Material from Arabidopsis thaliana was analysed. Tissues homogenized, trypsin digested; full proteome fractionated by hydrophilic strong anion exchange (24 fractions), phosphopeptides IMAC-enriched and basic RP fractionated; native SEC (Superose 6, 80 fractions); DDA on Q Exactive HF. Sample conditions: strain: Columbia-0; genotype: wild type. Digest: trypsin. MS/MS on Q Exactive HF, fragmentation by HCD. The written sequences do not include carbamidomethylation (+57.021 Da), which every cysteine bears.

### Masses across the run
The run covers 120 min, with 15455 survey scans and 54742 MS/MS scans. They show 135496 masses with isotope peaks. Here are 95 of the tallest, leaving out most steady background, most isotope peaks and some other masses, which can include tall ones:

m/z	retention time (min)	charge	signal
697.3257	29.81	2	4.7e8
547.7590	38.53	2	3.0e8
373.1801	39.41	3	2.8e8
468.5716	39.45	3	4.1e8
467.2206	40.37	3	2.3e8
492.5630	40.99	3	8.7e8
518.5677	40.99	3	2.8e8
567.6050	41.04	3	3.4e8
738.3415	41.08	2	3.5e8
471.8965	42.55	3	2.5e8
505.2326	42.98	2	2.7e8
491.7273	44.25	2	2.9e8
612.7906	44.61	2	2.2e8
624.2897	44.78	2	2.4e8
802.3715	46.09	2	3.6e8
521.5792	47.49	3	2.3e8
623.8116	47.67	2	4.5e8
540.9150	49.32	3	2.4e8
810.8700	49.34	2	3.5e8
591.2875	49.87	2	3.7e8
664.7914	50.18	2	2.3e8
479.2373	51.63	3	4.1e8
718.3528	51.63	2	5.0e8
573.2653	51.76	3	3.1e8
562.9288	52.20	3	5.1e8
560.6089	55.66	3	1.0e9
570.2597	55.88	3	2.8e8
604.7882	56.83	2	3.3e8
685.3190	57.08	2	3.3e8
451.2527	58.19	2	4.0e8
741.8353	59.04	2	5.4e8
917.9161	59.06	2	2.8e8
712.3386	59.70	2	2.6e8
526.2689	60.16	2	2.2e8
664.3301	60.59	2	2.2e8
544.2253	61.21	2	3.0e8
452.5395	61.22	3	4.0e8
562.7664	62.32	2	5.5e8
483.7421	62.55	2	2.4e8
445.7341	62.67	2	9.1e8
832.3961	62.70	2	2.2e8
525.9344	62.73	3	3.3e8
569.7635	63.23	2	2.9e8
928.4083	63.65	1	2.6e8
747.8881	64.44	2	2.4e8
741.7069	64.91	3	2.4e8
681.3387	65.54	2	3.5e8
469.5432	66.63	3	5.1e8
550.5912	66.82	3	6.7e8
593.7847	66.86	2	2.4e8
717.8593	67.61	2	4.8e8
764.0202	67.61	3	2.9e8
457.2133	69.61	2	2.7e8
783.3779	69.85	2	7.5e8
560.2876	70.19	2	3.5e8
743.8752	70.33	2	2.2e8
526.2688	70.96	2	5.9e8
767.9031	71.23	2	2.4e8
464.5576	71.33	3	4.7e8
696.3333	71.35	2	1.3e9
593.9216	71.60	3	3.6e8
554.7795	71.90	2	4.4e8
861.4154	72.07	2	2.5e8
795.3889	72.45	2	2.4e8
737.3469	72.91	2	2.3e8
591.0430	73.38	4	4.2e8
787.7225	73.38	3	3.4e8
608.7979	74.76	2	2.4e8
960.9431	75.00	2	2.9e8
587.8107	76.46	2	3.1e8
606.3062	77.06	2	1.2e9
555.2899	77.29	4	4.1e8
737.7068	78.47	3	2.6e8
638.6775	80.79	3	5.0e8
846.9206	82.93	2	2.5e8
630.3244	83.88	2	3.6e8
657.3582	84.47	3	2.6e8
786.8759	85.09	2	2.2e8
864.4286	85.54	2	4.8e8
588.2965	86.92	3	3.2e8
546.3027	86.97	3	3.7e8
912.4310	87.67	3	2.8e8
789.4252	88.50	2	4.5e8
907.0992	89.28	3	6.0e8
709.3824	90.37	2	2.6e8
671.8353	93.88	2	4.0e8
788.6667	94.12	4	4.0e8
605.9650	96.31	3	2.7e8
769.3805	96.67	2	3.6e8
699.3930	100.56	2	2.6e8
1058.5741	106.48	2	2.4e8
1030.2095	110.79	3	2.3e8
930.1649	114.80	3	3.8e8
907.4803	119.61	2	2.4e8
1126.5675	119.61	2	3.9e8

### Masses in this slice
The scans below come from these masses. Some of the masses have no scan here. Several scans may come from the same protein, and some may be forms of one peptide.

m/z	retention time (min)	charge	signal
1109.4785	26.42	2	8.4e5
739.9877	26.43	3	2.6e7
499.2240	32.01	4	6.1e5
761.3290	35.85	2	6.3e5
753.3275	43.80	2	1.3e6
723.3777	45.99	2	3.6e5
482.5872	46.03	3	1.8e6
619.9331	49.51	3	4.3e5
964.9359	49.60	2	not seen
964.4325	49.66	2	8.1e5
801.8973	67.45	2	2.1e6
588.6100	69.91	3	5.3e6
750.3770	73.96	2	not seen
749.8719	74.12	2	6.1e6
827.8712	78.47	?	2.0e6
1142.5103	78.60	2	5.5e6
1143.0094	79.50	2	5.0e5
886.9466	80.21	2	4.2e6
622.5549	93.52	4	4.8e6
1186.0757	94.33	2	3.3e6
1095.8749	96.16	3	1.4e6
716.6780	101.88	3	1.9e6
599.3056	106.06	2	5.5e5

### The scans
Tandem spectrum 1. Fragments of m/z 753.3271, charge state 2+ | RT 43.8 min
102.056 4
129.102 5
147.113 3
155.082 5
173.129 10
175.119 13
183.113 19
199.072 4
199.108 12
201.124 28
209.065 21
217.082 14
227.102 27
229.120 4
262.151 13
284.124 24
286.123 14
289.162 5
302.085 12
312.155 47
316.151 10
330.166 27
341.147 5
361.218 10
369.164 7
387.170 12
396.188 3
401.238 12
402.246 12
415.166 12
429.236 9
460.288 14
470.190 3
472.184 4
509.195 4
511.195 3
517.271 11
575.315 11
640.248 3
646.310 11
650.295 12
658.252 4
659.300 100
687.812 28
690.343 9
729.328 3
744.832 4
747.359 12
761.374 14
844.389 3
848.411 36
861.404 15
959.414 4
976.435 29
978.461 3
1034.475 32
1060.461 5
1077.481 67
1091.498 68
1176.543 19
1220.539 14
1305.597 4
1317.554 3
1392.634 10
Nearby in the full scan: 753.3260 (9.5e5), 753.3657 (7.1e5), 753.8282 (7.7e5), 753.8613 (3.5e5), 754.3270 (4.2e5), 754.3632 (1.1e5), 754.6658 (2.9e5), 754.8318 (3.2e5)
Putative peptide: MGPEGGESADDVVSR (99%)
Protein: Uncharacterized protein AT4g38370 (F22I13.140, Q9SVE8)
Fragment assignments: y13++ 659.300 | y11 1091.498 | y8 848.411 | y10 1034.475 | y14++ 687.812 | internal-PE 227.102 | internal-GPE 284.124 | y12 1220.539 | y7 761.374 | b3 286.123 | y4 460.288 | internal-ES 217.082 | y1 175.119 | y2 262.151 | a4 387.170 | b4 415.166 | y13-H2O++ 650.295 | internal-PE-CO 199.108 | y5 575.315 | y3 361.218 | y6 690.343 | internal-GPEG 341.147 | internal-GP 155.082 | imm E 102.056 | b7 658.252 | b5 472.184 | internal-ES-H2O 199.072 | b6-H2O 511.195 | internal-PEGGE 470.190

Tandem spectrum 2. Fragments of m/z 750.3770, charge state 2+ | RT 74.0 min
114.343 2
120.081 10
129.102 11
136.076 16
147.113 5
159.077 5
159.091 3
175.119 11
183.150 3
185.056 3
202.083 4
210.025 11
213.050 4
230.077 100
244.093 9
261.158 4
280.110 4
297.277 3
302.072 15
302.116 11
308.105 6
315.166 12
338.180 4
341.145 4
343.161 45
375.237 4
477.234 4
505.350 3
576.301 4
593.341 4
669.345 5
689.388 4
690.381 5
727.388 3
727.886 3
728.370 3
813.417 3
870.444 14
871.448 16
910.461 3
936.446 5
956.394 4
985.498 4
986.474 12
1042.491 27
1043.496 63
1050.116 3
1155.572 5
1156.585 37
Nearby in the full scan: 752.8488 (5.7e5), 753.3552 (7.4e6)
Putative peptide: DNIIGDGGYGVVYR with an M+2 precursor (99%)
Protein: Probable receptor-like protein kinase At5g18500 (At5g18500, Q8LEB6)
Fragment assignments: b2 230.077 | b11-H2O 1043.496 | b3 343.161 | y11 M+1 1156.585 | y10 1042.491 | imm Y 136.076 | y8 M+1 871.448 | y8 870.444 | a3 315.166 | y1 175.119 | y11 1155.572 | y2 338.180 | b2-NH3 213.050 | y5 593.341 | a2 202.083 | y7 813.417

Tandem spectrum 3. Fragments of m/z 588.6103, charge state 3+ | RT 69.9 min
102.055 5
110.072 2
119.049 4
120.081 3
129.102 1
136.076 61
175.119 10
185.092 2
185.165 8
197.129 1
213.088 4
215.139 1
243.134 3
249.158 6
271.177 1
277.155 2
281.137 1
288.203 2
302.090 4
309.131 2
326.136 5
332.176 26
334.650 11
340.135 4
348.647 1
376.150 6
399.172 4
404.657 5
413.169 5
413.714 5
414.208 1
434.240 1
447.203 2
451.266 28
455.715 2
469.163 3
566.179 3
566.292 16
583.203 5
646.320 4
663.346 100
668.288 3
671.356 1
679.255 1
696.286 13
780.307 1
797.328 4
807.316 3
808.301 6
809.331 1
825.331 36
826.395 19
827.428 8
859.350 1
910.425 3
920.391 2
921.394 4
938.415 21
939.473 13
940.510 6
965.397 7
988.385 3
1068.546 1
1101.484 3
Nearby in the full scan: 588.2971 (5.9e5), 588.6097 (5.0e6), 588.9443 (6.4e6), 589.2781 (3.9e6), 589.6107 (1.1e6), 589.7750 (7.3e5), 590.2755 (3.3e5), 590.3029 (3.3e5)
Putative peptide: GGGHCNLEIYPDYIR (99%)
Protein: palmitoyl-protein hydrolase (At1g32190, A0A654EJV3)
Fragment assignments: y5 663.346 | imm Y 136.076 | b8 825.331 | y3 451.266 | y5++ 332.176 | b9 938.415 | y4 566.292 | b7 696.286 | y1 175.119 | internal-IY-CO 249.158 | b8-NH3 808.301 | internal-YPD 376.150 | imm E 102.055 | b6 583.203 | b8-NH3++ 404.657 | b8++ 413.169 | b7-NH3++ 340.135 | internal-PD 213.088 | b9-NH3 921.394 | y5-NH3 646.320 | a9 910.425 | b5 469.163 | internal-LE 243.134 | b6-NH3 566.179 | b8-H2O 807.316 | b10 1101.484 | b4 309.131 | imm H 110.072 | internal-IY 277.155 | internal-PD-CO 185.092 | y2 288.203 | internal-LE-CO 215.139 | b7-NH3 679.255 | y8 1068.546 | b7++ 348.647 | y2-NH3 271.177 | y3-NH3 434.240 | a4 281.137

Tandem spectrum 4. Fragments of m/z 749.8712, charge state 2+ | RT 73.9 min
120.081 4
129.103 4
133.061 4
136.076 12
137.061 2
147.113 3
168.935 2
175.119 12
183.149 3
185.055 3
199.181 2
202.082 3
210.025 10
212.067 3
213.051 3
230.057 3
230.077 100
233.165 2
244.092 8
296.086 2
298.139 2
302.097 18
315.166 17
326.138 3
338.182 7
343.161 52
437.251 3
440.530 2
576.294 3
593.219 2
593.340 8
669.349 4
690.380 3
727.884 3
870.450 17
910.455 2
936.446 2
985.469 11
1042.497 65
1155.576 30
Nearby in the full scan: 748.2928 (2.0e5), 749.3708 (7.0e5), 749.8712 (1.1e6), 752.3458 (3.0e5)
Putative peptide: DNIIGDGGYGVVYR with an M+1 precursor (99%)
Protein: Probable receptor-like protein kinase At5g18500 (At5g18500, Q8LEB6)
Fragment assignments: b2 230.077 | y10 1042.497 | b3 343.161 | y11 1155.576 | y8 870.450 | a3 315.166 | imm Y 136.076 | y1 175.119 | y9 985.469 | y5 593.340 | y2 338.182 | b2-NH3 213.051 | b3-NH3 326.138 | y3 437.251 | a2 202.082 | b2-H2O 212.067

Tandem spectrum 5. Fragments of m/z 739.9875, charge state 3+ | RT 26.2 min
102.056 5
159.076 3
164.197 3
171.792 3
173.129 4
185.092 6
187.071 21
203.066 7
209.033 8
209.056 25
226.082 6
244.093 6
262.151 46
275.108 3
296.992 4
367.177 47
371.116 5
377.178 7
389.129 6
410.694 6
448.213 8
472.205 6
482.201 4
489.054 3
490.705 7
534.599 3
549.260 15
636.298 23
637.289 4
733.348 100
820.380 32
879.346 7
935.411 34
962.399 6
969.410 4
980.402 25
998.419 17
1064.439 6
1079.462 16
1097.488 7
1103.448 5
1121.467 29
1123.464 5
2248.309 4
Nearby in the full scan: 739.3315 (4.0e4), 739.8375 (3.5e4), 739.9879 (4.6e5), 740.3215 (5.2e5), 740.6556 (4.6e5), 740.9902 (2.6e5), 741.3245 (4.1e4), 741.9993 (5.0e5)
Putative peptide: ENATQHSETVGEDSPSTADSR (99%)
Protein: Protein TIME FOR COFFEE (TIC, Q94KE2)
Fragment assignments: y7 733.348 | y7++ 367.177 | y2 262.151 | y9 935.411 | y8 820.380 | y11 1121.467 | b9-H2O 980.402 | y6 636.298 | internal-GE 187.071 | b9 998.419 | y5 549.260 | y4 448.213 | b10 1097.488 | internal-DS 203.066 | b9-H2O++ 490.705 | y3 377.178 | internal-SP 185.092 | b2-H2O 226.082 | internal-GEDS 389.129 | y10 1064.439 | b2 244.093 | internal-PSTAD 472.205 | y8++ 410.694 | a1 102.056 | internal-QHSE 482.201 | internal-GE-CO 159.076

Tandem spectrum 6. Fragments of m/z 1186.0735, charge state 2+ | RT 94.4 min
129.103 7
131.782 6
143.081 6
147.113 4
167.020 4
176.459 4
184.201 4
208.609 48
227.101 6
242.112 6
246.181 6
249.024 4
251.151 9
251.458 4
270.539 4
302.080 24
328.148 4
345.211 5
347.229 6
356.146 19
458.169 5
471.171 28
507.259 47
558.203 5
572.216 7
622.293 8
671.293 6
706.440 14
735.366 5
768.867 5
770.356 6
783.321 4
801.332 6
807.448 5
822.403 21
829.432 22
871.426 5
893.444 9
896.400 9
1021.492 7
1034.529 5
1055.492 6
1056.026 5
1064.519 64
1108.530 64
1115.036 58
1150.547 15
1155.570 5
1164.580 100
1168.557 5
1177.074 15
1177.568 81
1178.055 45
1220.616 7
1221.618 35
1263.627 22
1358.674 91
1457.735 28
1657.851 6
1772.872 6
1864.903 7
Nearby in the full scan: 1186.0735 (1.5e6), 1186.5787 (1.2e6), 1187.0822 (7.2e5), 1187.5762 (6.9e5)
Putative peptide: [Carbamyl]-VTPEEDSLVHISQASLDCTVK (85%); something else (15%)
Protein: Histone deacetylase HDT2 (HDT2, Q56WH4)
Fragment assignments: y12 1358.674 | prec-NH3++ 1177.568 | y10 1108.530 | y19++ 1064.519 | y20++ 1115.036 | y4 507.259 | y11 1221.618 | y13 1457.735 | internal-PEED 471.171 | b11 1263.627 | y15++ 829.432 | y7 822.403 | internal-PEE 356.146 | b10 1150.547 | prec-H2O++ 1177.074 | y8 893.444 | b8-H2O 896.400 | internal-HI 251.151 | y5 622.293 | y1-H2O 129.103 | y9 1021.492 | b17 1864.903 | b1 143.081 | y3 347.229 | internal-PEEDSL 671.293 | y16 1772.872 | y19-H2O++ 1055.492 | b7 801.332 | y15 1657.851 | internal-PE 227.101 | y2 246.181 | internal-PEEDS 558.203 | y6 735.366 | b7-H2O 783.321 | y1 147.113 | internal-TPE 328.148

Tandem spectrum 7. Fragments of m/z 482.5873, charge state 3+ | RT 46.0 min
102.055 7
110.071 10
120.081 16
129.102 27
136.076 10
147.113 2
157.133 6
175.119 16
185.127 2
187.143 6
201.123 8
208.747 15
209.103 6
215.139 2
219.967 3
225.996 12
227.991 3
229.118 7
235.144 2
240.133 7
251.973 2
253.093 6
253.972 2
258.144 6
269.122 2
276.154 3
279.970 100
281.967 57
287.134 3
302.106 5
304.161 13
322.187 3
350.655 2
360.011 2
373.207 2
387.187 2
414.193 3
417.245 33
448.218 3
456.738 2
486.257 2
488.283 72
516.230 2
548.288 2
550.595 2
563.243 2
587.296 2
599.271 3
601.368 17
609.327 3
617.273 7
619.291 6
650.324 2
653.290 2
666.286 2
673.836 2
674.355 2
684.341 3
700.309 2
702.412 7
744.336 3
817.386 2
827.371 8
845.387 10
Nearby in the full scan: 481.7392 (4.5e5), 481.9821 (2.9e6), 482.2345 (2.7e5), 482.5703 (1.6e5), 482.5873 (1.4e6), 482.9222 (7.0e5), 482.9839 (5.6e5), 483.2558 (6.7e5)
Putative peptide: VEKEEETLALER (99%)
Protein: SLH domain-containing protein (Q9FHB9)
Fragment assignments: y4 488.283 | y3 417.245 | y5 601.368 | y1 175.119 | y2 304.161 | b7 845.387 | a2 201.123 | b7-H2O 827.371 | b2 229.118 | imm E 102.055 | y6 702.412 | b6 744.336 | y10++ 609.327 | y2-NH3 287.134 | b7-H2O++ 414.193 | internal-EKEE 516.230 | b4 486.257 | internal-EKE 387.187 | y11++ 673.836

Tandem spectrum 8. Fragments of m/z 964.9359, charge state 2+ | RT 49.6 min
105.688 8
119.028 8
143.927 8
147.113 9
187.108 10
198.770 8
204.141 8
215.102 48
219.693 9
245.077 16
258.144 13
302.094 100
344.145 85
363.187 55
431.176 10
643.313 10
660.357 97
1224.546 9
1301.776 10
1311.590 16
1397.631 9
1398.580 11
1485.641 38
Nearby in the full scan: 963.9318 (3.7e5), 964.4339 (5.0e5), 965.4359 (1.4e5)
Putative peptide: VDEVSSSN[Deamidated]GGNGYPSISEK with an M+2 precursor (45%); VDEVSSSNGGN[Deamidated]GYPSISEK with an M+2 precursor (40%); something else (15%)
Protein: Probable receptor-like protein kinase At5g18500 (At5g18500, Q8LEB6)
Fragment assignments for the leading candidate: y6 660.357 | b3 344.145 | y3 363.187 | b2 215.102 | internal-DE 245.077 | y2-H2O 258.144 | internal-DEVS 431.176 | a2 187.108 | y1 147.113 | y14 1397.631

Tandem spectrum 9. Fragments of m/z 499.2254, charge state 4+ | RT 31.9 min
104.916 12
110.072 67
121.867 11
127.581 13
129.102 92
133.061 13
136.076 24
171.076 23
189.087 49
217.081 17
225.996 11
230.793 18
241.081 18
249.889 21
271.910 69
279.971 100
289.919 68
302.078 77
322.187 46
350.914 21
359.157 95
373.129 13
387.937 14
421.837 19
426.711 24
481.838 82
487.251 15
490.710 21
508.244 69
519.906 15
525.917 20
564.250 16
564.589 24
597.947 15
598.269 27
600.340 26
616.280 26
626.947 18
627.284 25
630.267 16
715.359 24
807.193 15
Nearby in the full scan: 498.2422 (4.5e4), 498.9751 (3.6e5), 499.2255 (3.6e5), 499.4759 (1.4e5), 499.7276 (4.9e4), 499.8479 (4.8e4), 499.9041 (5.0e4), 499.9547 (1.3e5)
Putative peptide: NSTDTDKSEYHDLKPEGG with an M+1 precursor (98%)
Protein: Probable receptor-like protein kinase At5g18500 (At5g18500, Q8LEB6)
Fragment assignments: y4 359.157 | y9++ 508.244 | imm H 110.072 | y11++ 616.280 | y6 600.340 | y17+++ M+1 627.284 | y8++ 426.711 | y15+++ M+1 564.589 | imm Y 136.076 | y7 715.359 | y14+++ 525.917 | y17+++ 626.947 | y15+++ 564.250 | y5 487.251 | y16+++ 597.947 | y2 133.061

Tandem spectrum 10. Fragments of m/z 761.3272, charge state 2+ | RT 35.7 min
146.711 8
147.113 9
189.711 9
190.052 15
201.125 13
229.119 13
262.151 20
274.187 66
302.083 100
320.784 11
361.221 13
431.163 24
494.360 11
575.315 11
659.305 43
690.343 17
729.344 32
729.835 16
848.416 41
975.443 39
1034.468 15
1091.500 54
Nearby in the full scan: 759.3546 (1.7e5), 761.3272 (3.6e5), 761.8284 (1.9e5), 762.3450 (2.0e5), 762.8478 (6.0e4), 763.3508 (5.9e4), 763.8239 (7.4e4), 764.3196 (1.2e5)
Compared with scan 1, this peptide measures about 16.00 Da heavier. Shared peaks include scan 1's y2, y3, y5, y6, y8, y10, y11 and y13++. Moved by the same mass: scan 1's b4 to 431.163.
Putative peptide: M[Oxidation]GPEGGESADDVVSR (99%)
Protein: Uncharacterized protein AT4g38370 (F22I13.140, Q9SVE8)
Fragment assignments: y11 1091.500 | y13++ 659.305 | y8 848.416 | b4 431.163 | y2 262.151 | y6 690.343 | y10 1034.468 | y3 361.221 | y5 575.315

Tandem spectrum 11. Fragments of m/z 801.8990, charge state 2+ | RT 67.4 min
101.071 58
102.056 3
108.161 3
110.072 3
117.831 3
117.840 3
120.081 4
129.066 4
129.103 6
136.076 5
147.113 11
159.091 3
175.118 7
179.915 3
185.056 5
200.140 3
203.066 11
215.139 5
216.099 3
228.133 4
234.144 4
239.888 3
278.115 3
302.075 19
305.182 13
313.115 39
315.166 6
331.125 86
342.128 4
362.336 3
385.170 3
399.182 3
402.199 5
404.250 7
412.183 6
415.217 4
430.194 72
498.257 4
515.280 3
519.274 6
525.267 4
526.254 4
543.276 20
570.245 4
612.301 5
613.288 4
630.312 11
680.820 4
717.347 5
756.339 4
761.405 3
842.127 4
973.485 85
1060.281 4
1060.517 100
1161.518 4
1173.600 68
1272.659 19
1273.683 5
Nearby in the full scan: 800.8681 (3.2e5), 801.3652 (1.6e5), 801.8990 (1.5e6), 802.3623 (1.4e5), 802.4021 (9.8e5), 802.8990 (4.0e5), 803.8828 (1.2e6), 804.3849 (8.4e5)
Putative peptide: DSQVLSPDEIDVASK (99%)
Protein: SLH domain-containing protein (Q9FHB9)
Fragment assignments: y10 1060.517 | b3 331.125 | y9 973.485 | b4 430.194 | y11 1173.600 | imm Q 101.071 | b3-H2O 313.115 | b5 543.276 | y12 1272.659 | y3 305.182 | y1 147.113 | b6 630.312 | b2 203.066 | y4 404.250 | y1-H2O 129.103 | internal-SQV 315.166 | y5 519.274 | b4-H2O 412.183 | b2-H2O 185.056 | a4 402.199 | b6-H2O 612.301 | y2 234.144 | b5-H2O 525.267 | b5-NH3 526.254 | internal-PDEID 570.245 | internal-QV 228.133 | b6-NH3 613.288 | internal-PDE 342.128 | internal-SQ 216.099 | a5 515.280 | internal-QV-CO 200.140 | imm E 102.056 | y7 761.405

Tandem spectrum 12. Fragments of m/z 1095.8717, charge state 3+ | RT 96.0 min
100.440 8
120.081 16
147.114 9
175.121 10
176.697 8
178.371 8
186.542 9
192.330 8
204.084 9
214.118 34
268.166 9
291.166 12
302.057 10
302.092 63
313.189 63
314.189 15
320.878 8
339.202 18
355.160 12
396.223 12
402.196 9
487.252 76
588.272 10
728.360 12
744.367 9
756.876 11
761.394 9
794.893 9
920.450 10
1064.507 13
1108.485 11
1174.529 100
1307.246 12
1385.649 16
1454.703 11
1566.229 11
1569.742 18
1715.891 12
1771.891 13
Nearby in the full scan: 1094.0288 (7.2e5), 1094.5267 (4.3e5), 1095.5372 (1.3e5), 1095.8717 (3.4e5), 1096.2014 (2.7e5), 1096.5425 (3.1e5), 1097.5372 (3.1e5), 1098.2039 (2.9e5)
Putative peptide: LDAAGRPDESLTLDFIGPLQPNSDENVQSGK with an M+2 precursor (60%); something else (40%)
Protein: Protein TIC236, chloroplastic (TIC236, F4ISL7), if the peptide is right
Fragment assignments: y11 1174.529 | internal-PLQ 339.202 | y15 1569.742 | imm F 120.081 | b17 1771.891 | internal-GPLQ 396.223 | y3 291.166 | y14++ 756.876 | b14 1454.703 | y7 761.394 | y1 147.114 | internal-IGP 268.166 | y4-NH3 402.196

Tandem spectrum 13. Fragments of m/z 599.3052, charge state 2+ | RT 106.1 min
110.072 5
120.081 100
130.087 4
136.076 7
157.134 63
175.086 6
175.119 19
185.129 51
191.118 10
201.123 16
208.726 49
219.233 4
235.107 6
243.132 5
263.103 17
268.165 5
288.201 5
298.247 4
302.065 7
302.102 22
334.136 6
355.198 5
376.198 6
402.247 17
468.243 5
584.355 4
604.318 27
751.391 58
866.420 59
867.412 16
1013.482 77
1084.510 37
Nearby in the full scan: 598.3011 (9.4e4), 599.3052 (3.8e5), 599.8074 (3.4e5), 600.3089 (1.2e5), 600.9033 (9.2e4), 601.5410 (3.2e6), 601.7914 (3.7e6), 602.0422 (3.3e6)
Putative peptide: LAFDFW[Oxidation]NLR (90%)
Protein: Auxin-induced in root cultures protein 12 (AIR12, Q94BT2)
Fragment assignments: imm F 120.081 | y7 1013.482 | a2 157.134 | y6 866.420 | y5 751.391 | b2 185.129 | y8 1084.510 | y4 604.318 | y1 175.119 | internal-FD 263.103 | y3 402.247 | internal-FD-CO 235.107 | y5++ 376.198 | y2 288.201

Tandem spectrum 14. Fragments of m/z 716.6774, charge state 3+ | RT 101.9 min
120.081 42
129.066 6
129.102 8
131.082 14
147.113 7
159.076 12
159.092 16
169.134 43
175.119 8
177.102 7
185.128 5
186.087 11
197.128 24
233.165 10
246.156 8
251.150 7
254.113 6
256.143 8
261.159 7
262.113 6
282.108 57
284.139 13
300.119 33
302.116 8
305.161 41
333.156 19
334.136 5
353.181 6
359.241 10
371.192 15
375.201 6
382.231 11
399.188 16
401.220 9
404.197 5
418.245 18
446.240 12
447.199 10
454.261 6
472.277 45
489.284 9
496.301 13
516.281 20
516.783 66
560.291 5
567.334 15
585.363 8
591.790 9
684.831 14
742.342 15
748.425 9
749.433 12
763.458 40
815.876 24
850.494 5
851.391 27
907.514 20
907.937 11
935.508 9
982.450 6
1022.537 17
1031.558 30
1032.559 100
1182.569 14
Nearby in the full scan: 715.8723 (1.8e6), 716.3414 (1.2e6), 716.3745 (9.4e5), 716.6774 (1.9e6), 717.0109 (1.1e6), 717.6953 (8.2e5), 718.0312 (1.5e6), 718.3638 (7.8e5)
Putative peptide: AGGFLAFDWCDGSPVAHLAR with an M+1 precursor (99%)
Protein: FAD dependent oxidoreductase domain-containing protein (AXX17_At5g67360, A0A178UIA1)
Fragment assignments: imm F 120.081 | a4 305.161 | y7 763.458 | y15++ 851.391 | y14++ 815.876 | y9 907.514 | b4 333.156 | a5 418.245 | y10 1022.537 | imm W 159.092 | y5 567.334 | y13++ 742.342 | y11 1182.569 | y12++ 684.831 | y4 496.301 | b5 446.240 | y7++ 382.231 | b3 186.087 | y16++ 907.937 | y3 359.241 | y11++ 591.790 | y1 175.119 | y2 246.156 | b2 129.066 | internal-GGFL 375.201 | y9++ 454.261 | y8 850.494

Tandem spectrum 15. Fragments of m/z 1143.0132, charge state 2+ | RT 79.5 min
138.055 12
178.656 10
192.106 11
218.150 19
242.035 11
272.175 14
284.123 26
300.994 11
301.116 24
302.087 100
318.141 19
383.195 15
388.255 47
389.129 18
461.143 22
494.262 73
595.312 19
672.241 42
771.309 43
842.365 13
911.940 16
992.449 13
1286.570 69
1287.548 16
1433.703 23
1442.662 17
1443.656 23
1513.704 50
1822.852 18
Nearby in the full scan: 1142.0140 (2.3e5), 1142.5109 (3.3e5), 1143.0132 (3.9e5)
Putative peptide: SDADPDAVAGVSMEACITPYSK with an M+1 precursor (90%)
Protein: Probable methyltransferase PMT8 (At1g04430, Q940J9)
Fragment assignments: y4 494.262 | y11 1286.570 | y14 1513.704 | b8 771.309 | b7 672.241 | internal-ADP 284.123 | y13 M+1 1443.656 | y5 595.312 | b4 389.129 | y13 1442.662 | b9 842.365

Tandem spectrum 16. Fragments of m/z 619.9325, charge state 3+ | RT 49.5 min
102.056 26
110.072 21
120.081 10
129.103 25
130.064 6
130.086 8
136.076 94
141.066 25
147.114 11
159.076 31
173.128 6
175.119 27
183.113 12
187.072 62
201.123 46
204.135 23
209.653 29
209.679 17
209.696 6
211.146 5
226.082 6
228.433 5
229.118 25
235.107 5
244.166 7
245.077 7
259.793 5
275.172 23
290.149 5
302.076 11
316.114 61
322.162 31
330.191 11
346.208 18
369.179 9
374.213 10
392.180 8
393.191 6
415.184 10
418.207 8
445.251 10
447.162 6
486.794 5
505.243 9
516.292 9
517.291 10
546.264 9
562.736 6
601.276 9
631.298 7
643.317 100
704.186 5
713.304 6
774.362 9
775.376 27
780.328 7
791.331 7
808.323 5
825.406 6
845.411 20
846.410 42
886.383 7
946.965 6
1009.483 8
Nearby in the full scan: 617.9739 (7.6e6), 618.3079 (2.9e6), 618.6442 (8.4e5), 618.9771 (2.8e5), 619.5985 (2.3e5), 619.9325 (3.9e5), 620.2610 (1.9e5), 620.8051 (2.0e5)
Putative peptide: none found
A peptide near this m/z would explain some peaks: DLYAEEAAAQR (2+), giving y1 175.119 | b2 229.118 | y3 374.213 | b3 392.180 | y4 445.251 | y5 516.292 | y8 845.411

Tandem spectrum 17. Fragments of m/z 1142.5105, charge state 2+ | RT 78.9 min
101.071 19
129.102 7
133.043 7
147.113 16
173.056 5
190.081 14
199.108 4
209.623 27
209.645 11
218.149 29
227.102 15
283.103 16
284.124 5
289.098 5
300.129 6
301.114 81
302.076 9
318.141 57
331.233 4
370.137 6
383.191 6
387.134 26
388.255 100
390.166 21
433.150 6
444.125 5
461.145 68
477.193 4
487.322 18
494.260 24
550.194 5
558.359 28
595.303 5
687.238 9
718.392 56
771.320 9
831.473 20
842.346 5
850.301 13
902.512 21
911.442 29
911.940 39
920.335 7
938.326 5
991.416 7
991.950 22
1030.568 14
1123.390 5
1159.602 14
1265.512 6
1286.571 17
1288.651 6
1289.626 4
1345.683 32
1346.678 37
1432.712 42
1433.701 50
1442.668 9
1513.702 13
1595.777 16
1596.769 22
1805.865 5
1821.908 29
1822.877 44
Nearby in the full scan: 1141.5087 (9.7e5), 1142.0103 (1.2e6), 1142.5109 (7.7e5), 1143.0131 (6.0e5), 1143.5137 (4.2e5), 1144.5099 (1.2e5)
Putative peptide: SDADPDAVAGVSMEACITPYSK (90%)
Protein: Probable methyltransferase PMT8 (At1g04430, Q940J9)
Fragment assignments: y4 494.260 | y11 1286.571 | y1 147.113 | y14 1513.702 | y13 1442.668 | b8 771.320 | imm C(cam) 133.043 | y1-H2O 129.102 | y5 595.303 | b9 842.346

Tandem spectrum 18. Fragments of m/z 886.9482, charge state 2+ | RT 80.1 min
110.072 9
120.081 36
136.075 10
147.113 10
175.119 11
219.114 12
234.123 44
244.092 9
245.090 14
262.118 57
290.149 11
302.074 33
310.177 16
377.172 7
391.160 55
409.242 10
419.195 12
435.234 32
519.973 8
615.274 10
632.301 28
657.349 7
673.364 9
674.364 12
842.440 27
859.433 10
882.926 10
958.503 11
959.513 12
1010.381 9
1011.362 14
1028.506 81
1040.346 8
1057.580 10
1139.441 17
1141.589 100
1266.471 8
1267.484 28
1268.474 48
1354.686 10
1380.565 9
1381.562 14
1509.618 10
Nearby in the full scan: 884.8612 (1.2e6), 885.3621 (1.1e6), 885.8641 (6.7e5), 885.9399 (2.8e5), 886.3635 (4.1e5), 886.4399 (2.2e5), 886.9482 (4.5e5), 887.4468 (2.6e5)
Putative peptide: FAAENVIGEGGYGVVYK (99%)
Protein: non-specific serine/threonine protein kinase (At3g59110, Q0WPA7)
Fragment assignments: y11 1141.589 | y10 1028.506 | imm F 120.081 | b6 632.301 | y8 842.440 | y2 310.177 | b4 419.195 | b2 219.114 | b3 290.149 | imm Y 136.075 | y1 147.113 | y13 1354.686 | y3 409.242 | b6-NH3 615.274 | internal-EN 244.092

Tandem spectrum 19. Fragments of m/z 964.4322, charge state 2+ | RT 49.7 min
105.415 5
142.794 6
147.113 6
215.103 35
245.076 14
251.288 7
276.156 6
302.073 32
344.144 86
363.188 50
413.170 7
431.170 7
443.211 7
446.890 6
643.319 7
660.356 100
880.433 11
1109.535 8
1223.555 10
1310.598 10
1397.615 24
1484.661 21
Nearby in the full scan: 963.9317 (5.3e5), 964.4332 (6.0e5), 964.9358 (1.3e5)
Putative peptide: VDEVSSSNGGN[Deamidated]GYPSISEK with an M+1 precursor (50%); VDEVSSSN[Deamidated]GGNGYPSISEK with an M+1 precursor (40%)
Protein: Probable receptor-like protein kinase At5g18500 (At5g18500, Q8LEB6)
Fragment assignments for the leading candidate: y6 660.356 | b3 344.144 | y3 363.188 | b2 215.103 | y14 1397.615 | y15 1484.661 | internal-DE 245.076 | y8 880.433 | y13 1310.598 | y12 1223.555 | b4 443.211 | y6-NH3 643.319 | y2 276.156 | y1 147.113

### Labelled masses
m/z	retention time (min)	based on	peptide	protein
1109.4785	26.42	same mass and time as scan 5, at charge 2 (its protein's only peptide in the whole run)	ENATQHSETVGEDSPSTADSR	TIC (rests on one peptide)
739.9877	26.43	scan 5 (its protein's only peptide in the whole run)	ENATQHSETVGEDSPSTADSR	TIC (rests on one peptide)
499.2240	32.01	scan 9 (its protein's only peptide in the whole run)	NSTDTDKSEYHDLKPEGG with an M+1 precursor	At5g18500 (rests on one peptide)
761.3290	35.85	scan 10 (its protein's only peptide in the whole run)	M[Oxidation]GPEGGESADDVVSR	F22I13.140 (rests on one peptide)
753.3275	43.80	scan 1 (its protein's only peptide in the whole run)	MGPEGGESADDVVSR	F22I13.140 (rests on one peptide)
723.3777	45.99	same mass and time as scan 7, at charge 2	VEKEEETLALER	SLH domain-containing protein (Q9FHB9)
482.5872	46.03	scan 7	VEKEEETLALER	SLH domain-containing protein (Q9FHB9)
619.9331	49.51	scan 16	unknown	-
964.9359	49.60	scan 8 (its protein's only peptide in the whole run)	VDEVSSSN[Deamidated]GGNGYPSISEK with an M+2 precursor (uncertain)	At5g18500 (rests on one peptide)
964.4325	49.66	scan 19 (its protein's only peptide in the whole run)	VDEVSSSNGGN[Deamidated]GYPSISEK with an M+1 precursor (uncertain)	At5g18500 (rests on one peptide)
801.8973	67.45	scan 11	DSQVLSPDEIDVASK	SLH domain-containing protein (Q9FHB9)
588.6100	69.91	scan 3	GGGHCNLEIYPDYIR	palmitoyl-protein hydrolase (A0A654EJV3)
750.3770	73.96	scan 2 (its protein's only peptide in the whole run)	DNIIGDGGYGVVYR with an M+2 precursor	At5g18500 (rests on one peptide)
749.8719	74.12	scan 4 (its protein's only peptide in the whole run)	DNIIGDGGYGVVYR with an M+1 precursor	At5g18500 (rests on one peptide)
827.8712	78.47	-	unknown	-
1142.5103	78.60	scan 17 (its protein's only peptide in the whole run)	SDADPDAVAGVSMEACITPYSK	At1g04430 (rests on one peptide)
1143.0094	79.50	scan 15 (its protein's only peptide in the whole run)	SDADPDAVAGVSMEACITPYSK with an M+1 precursor	At1g04430 (rests on one peptide)
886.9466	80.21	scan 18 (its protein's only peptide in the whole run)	FAAENVIGEGGYGVVYK	non-specific serine/threonine protein kinase (Q0WPA7) (rests on one peptide)
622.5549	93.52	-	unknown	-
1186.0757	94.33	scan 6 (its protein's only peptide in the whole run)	[Carbamyl]-VTPEEDSLVHISQASLDCTVK	HDT2 (rests on one peptide)
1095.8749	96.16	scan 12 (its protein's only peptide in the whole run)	LDAAGRPDESLTLDFIGPLQPNSDENVQSGK with an M+2 precursor (uncertain)	TIC236, if the peptide is right (rests on one peptide)
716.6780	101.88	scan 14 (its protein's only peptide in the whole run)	AGGFLAFDWCDGSPVAHLAR with an M+1 precursor	FAD dependent oxidoreductase domain-containing protein (A0A178UIA1) (rests on one peptide)
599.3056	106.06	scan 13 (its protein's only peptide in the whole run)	LAFDFW[Oxidation]NLR	AIR12 (rests on one peptide)

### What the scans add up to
- Scans 2, 4, 8, 9 and 19: 3 peptides of Probable receptor-like protein kinase At5g18500 (At5g18500, Q8LEB6). These scans cover residues 73-91, 169-182 and 467-484 of its 484 residues.
- Scans 7 and 11: 2 peptides of SLH domain-containing protein (Q9FHB9). These scans cover residues 158-172 and 542-553 of its 790 residues.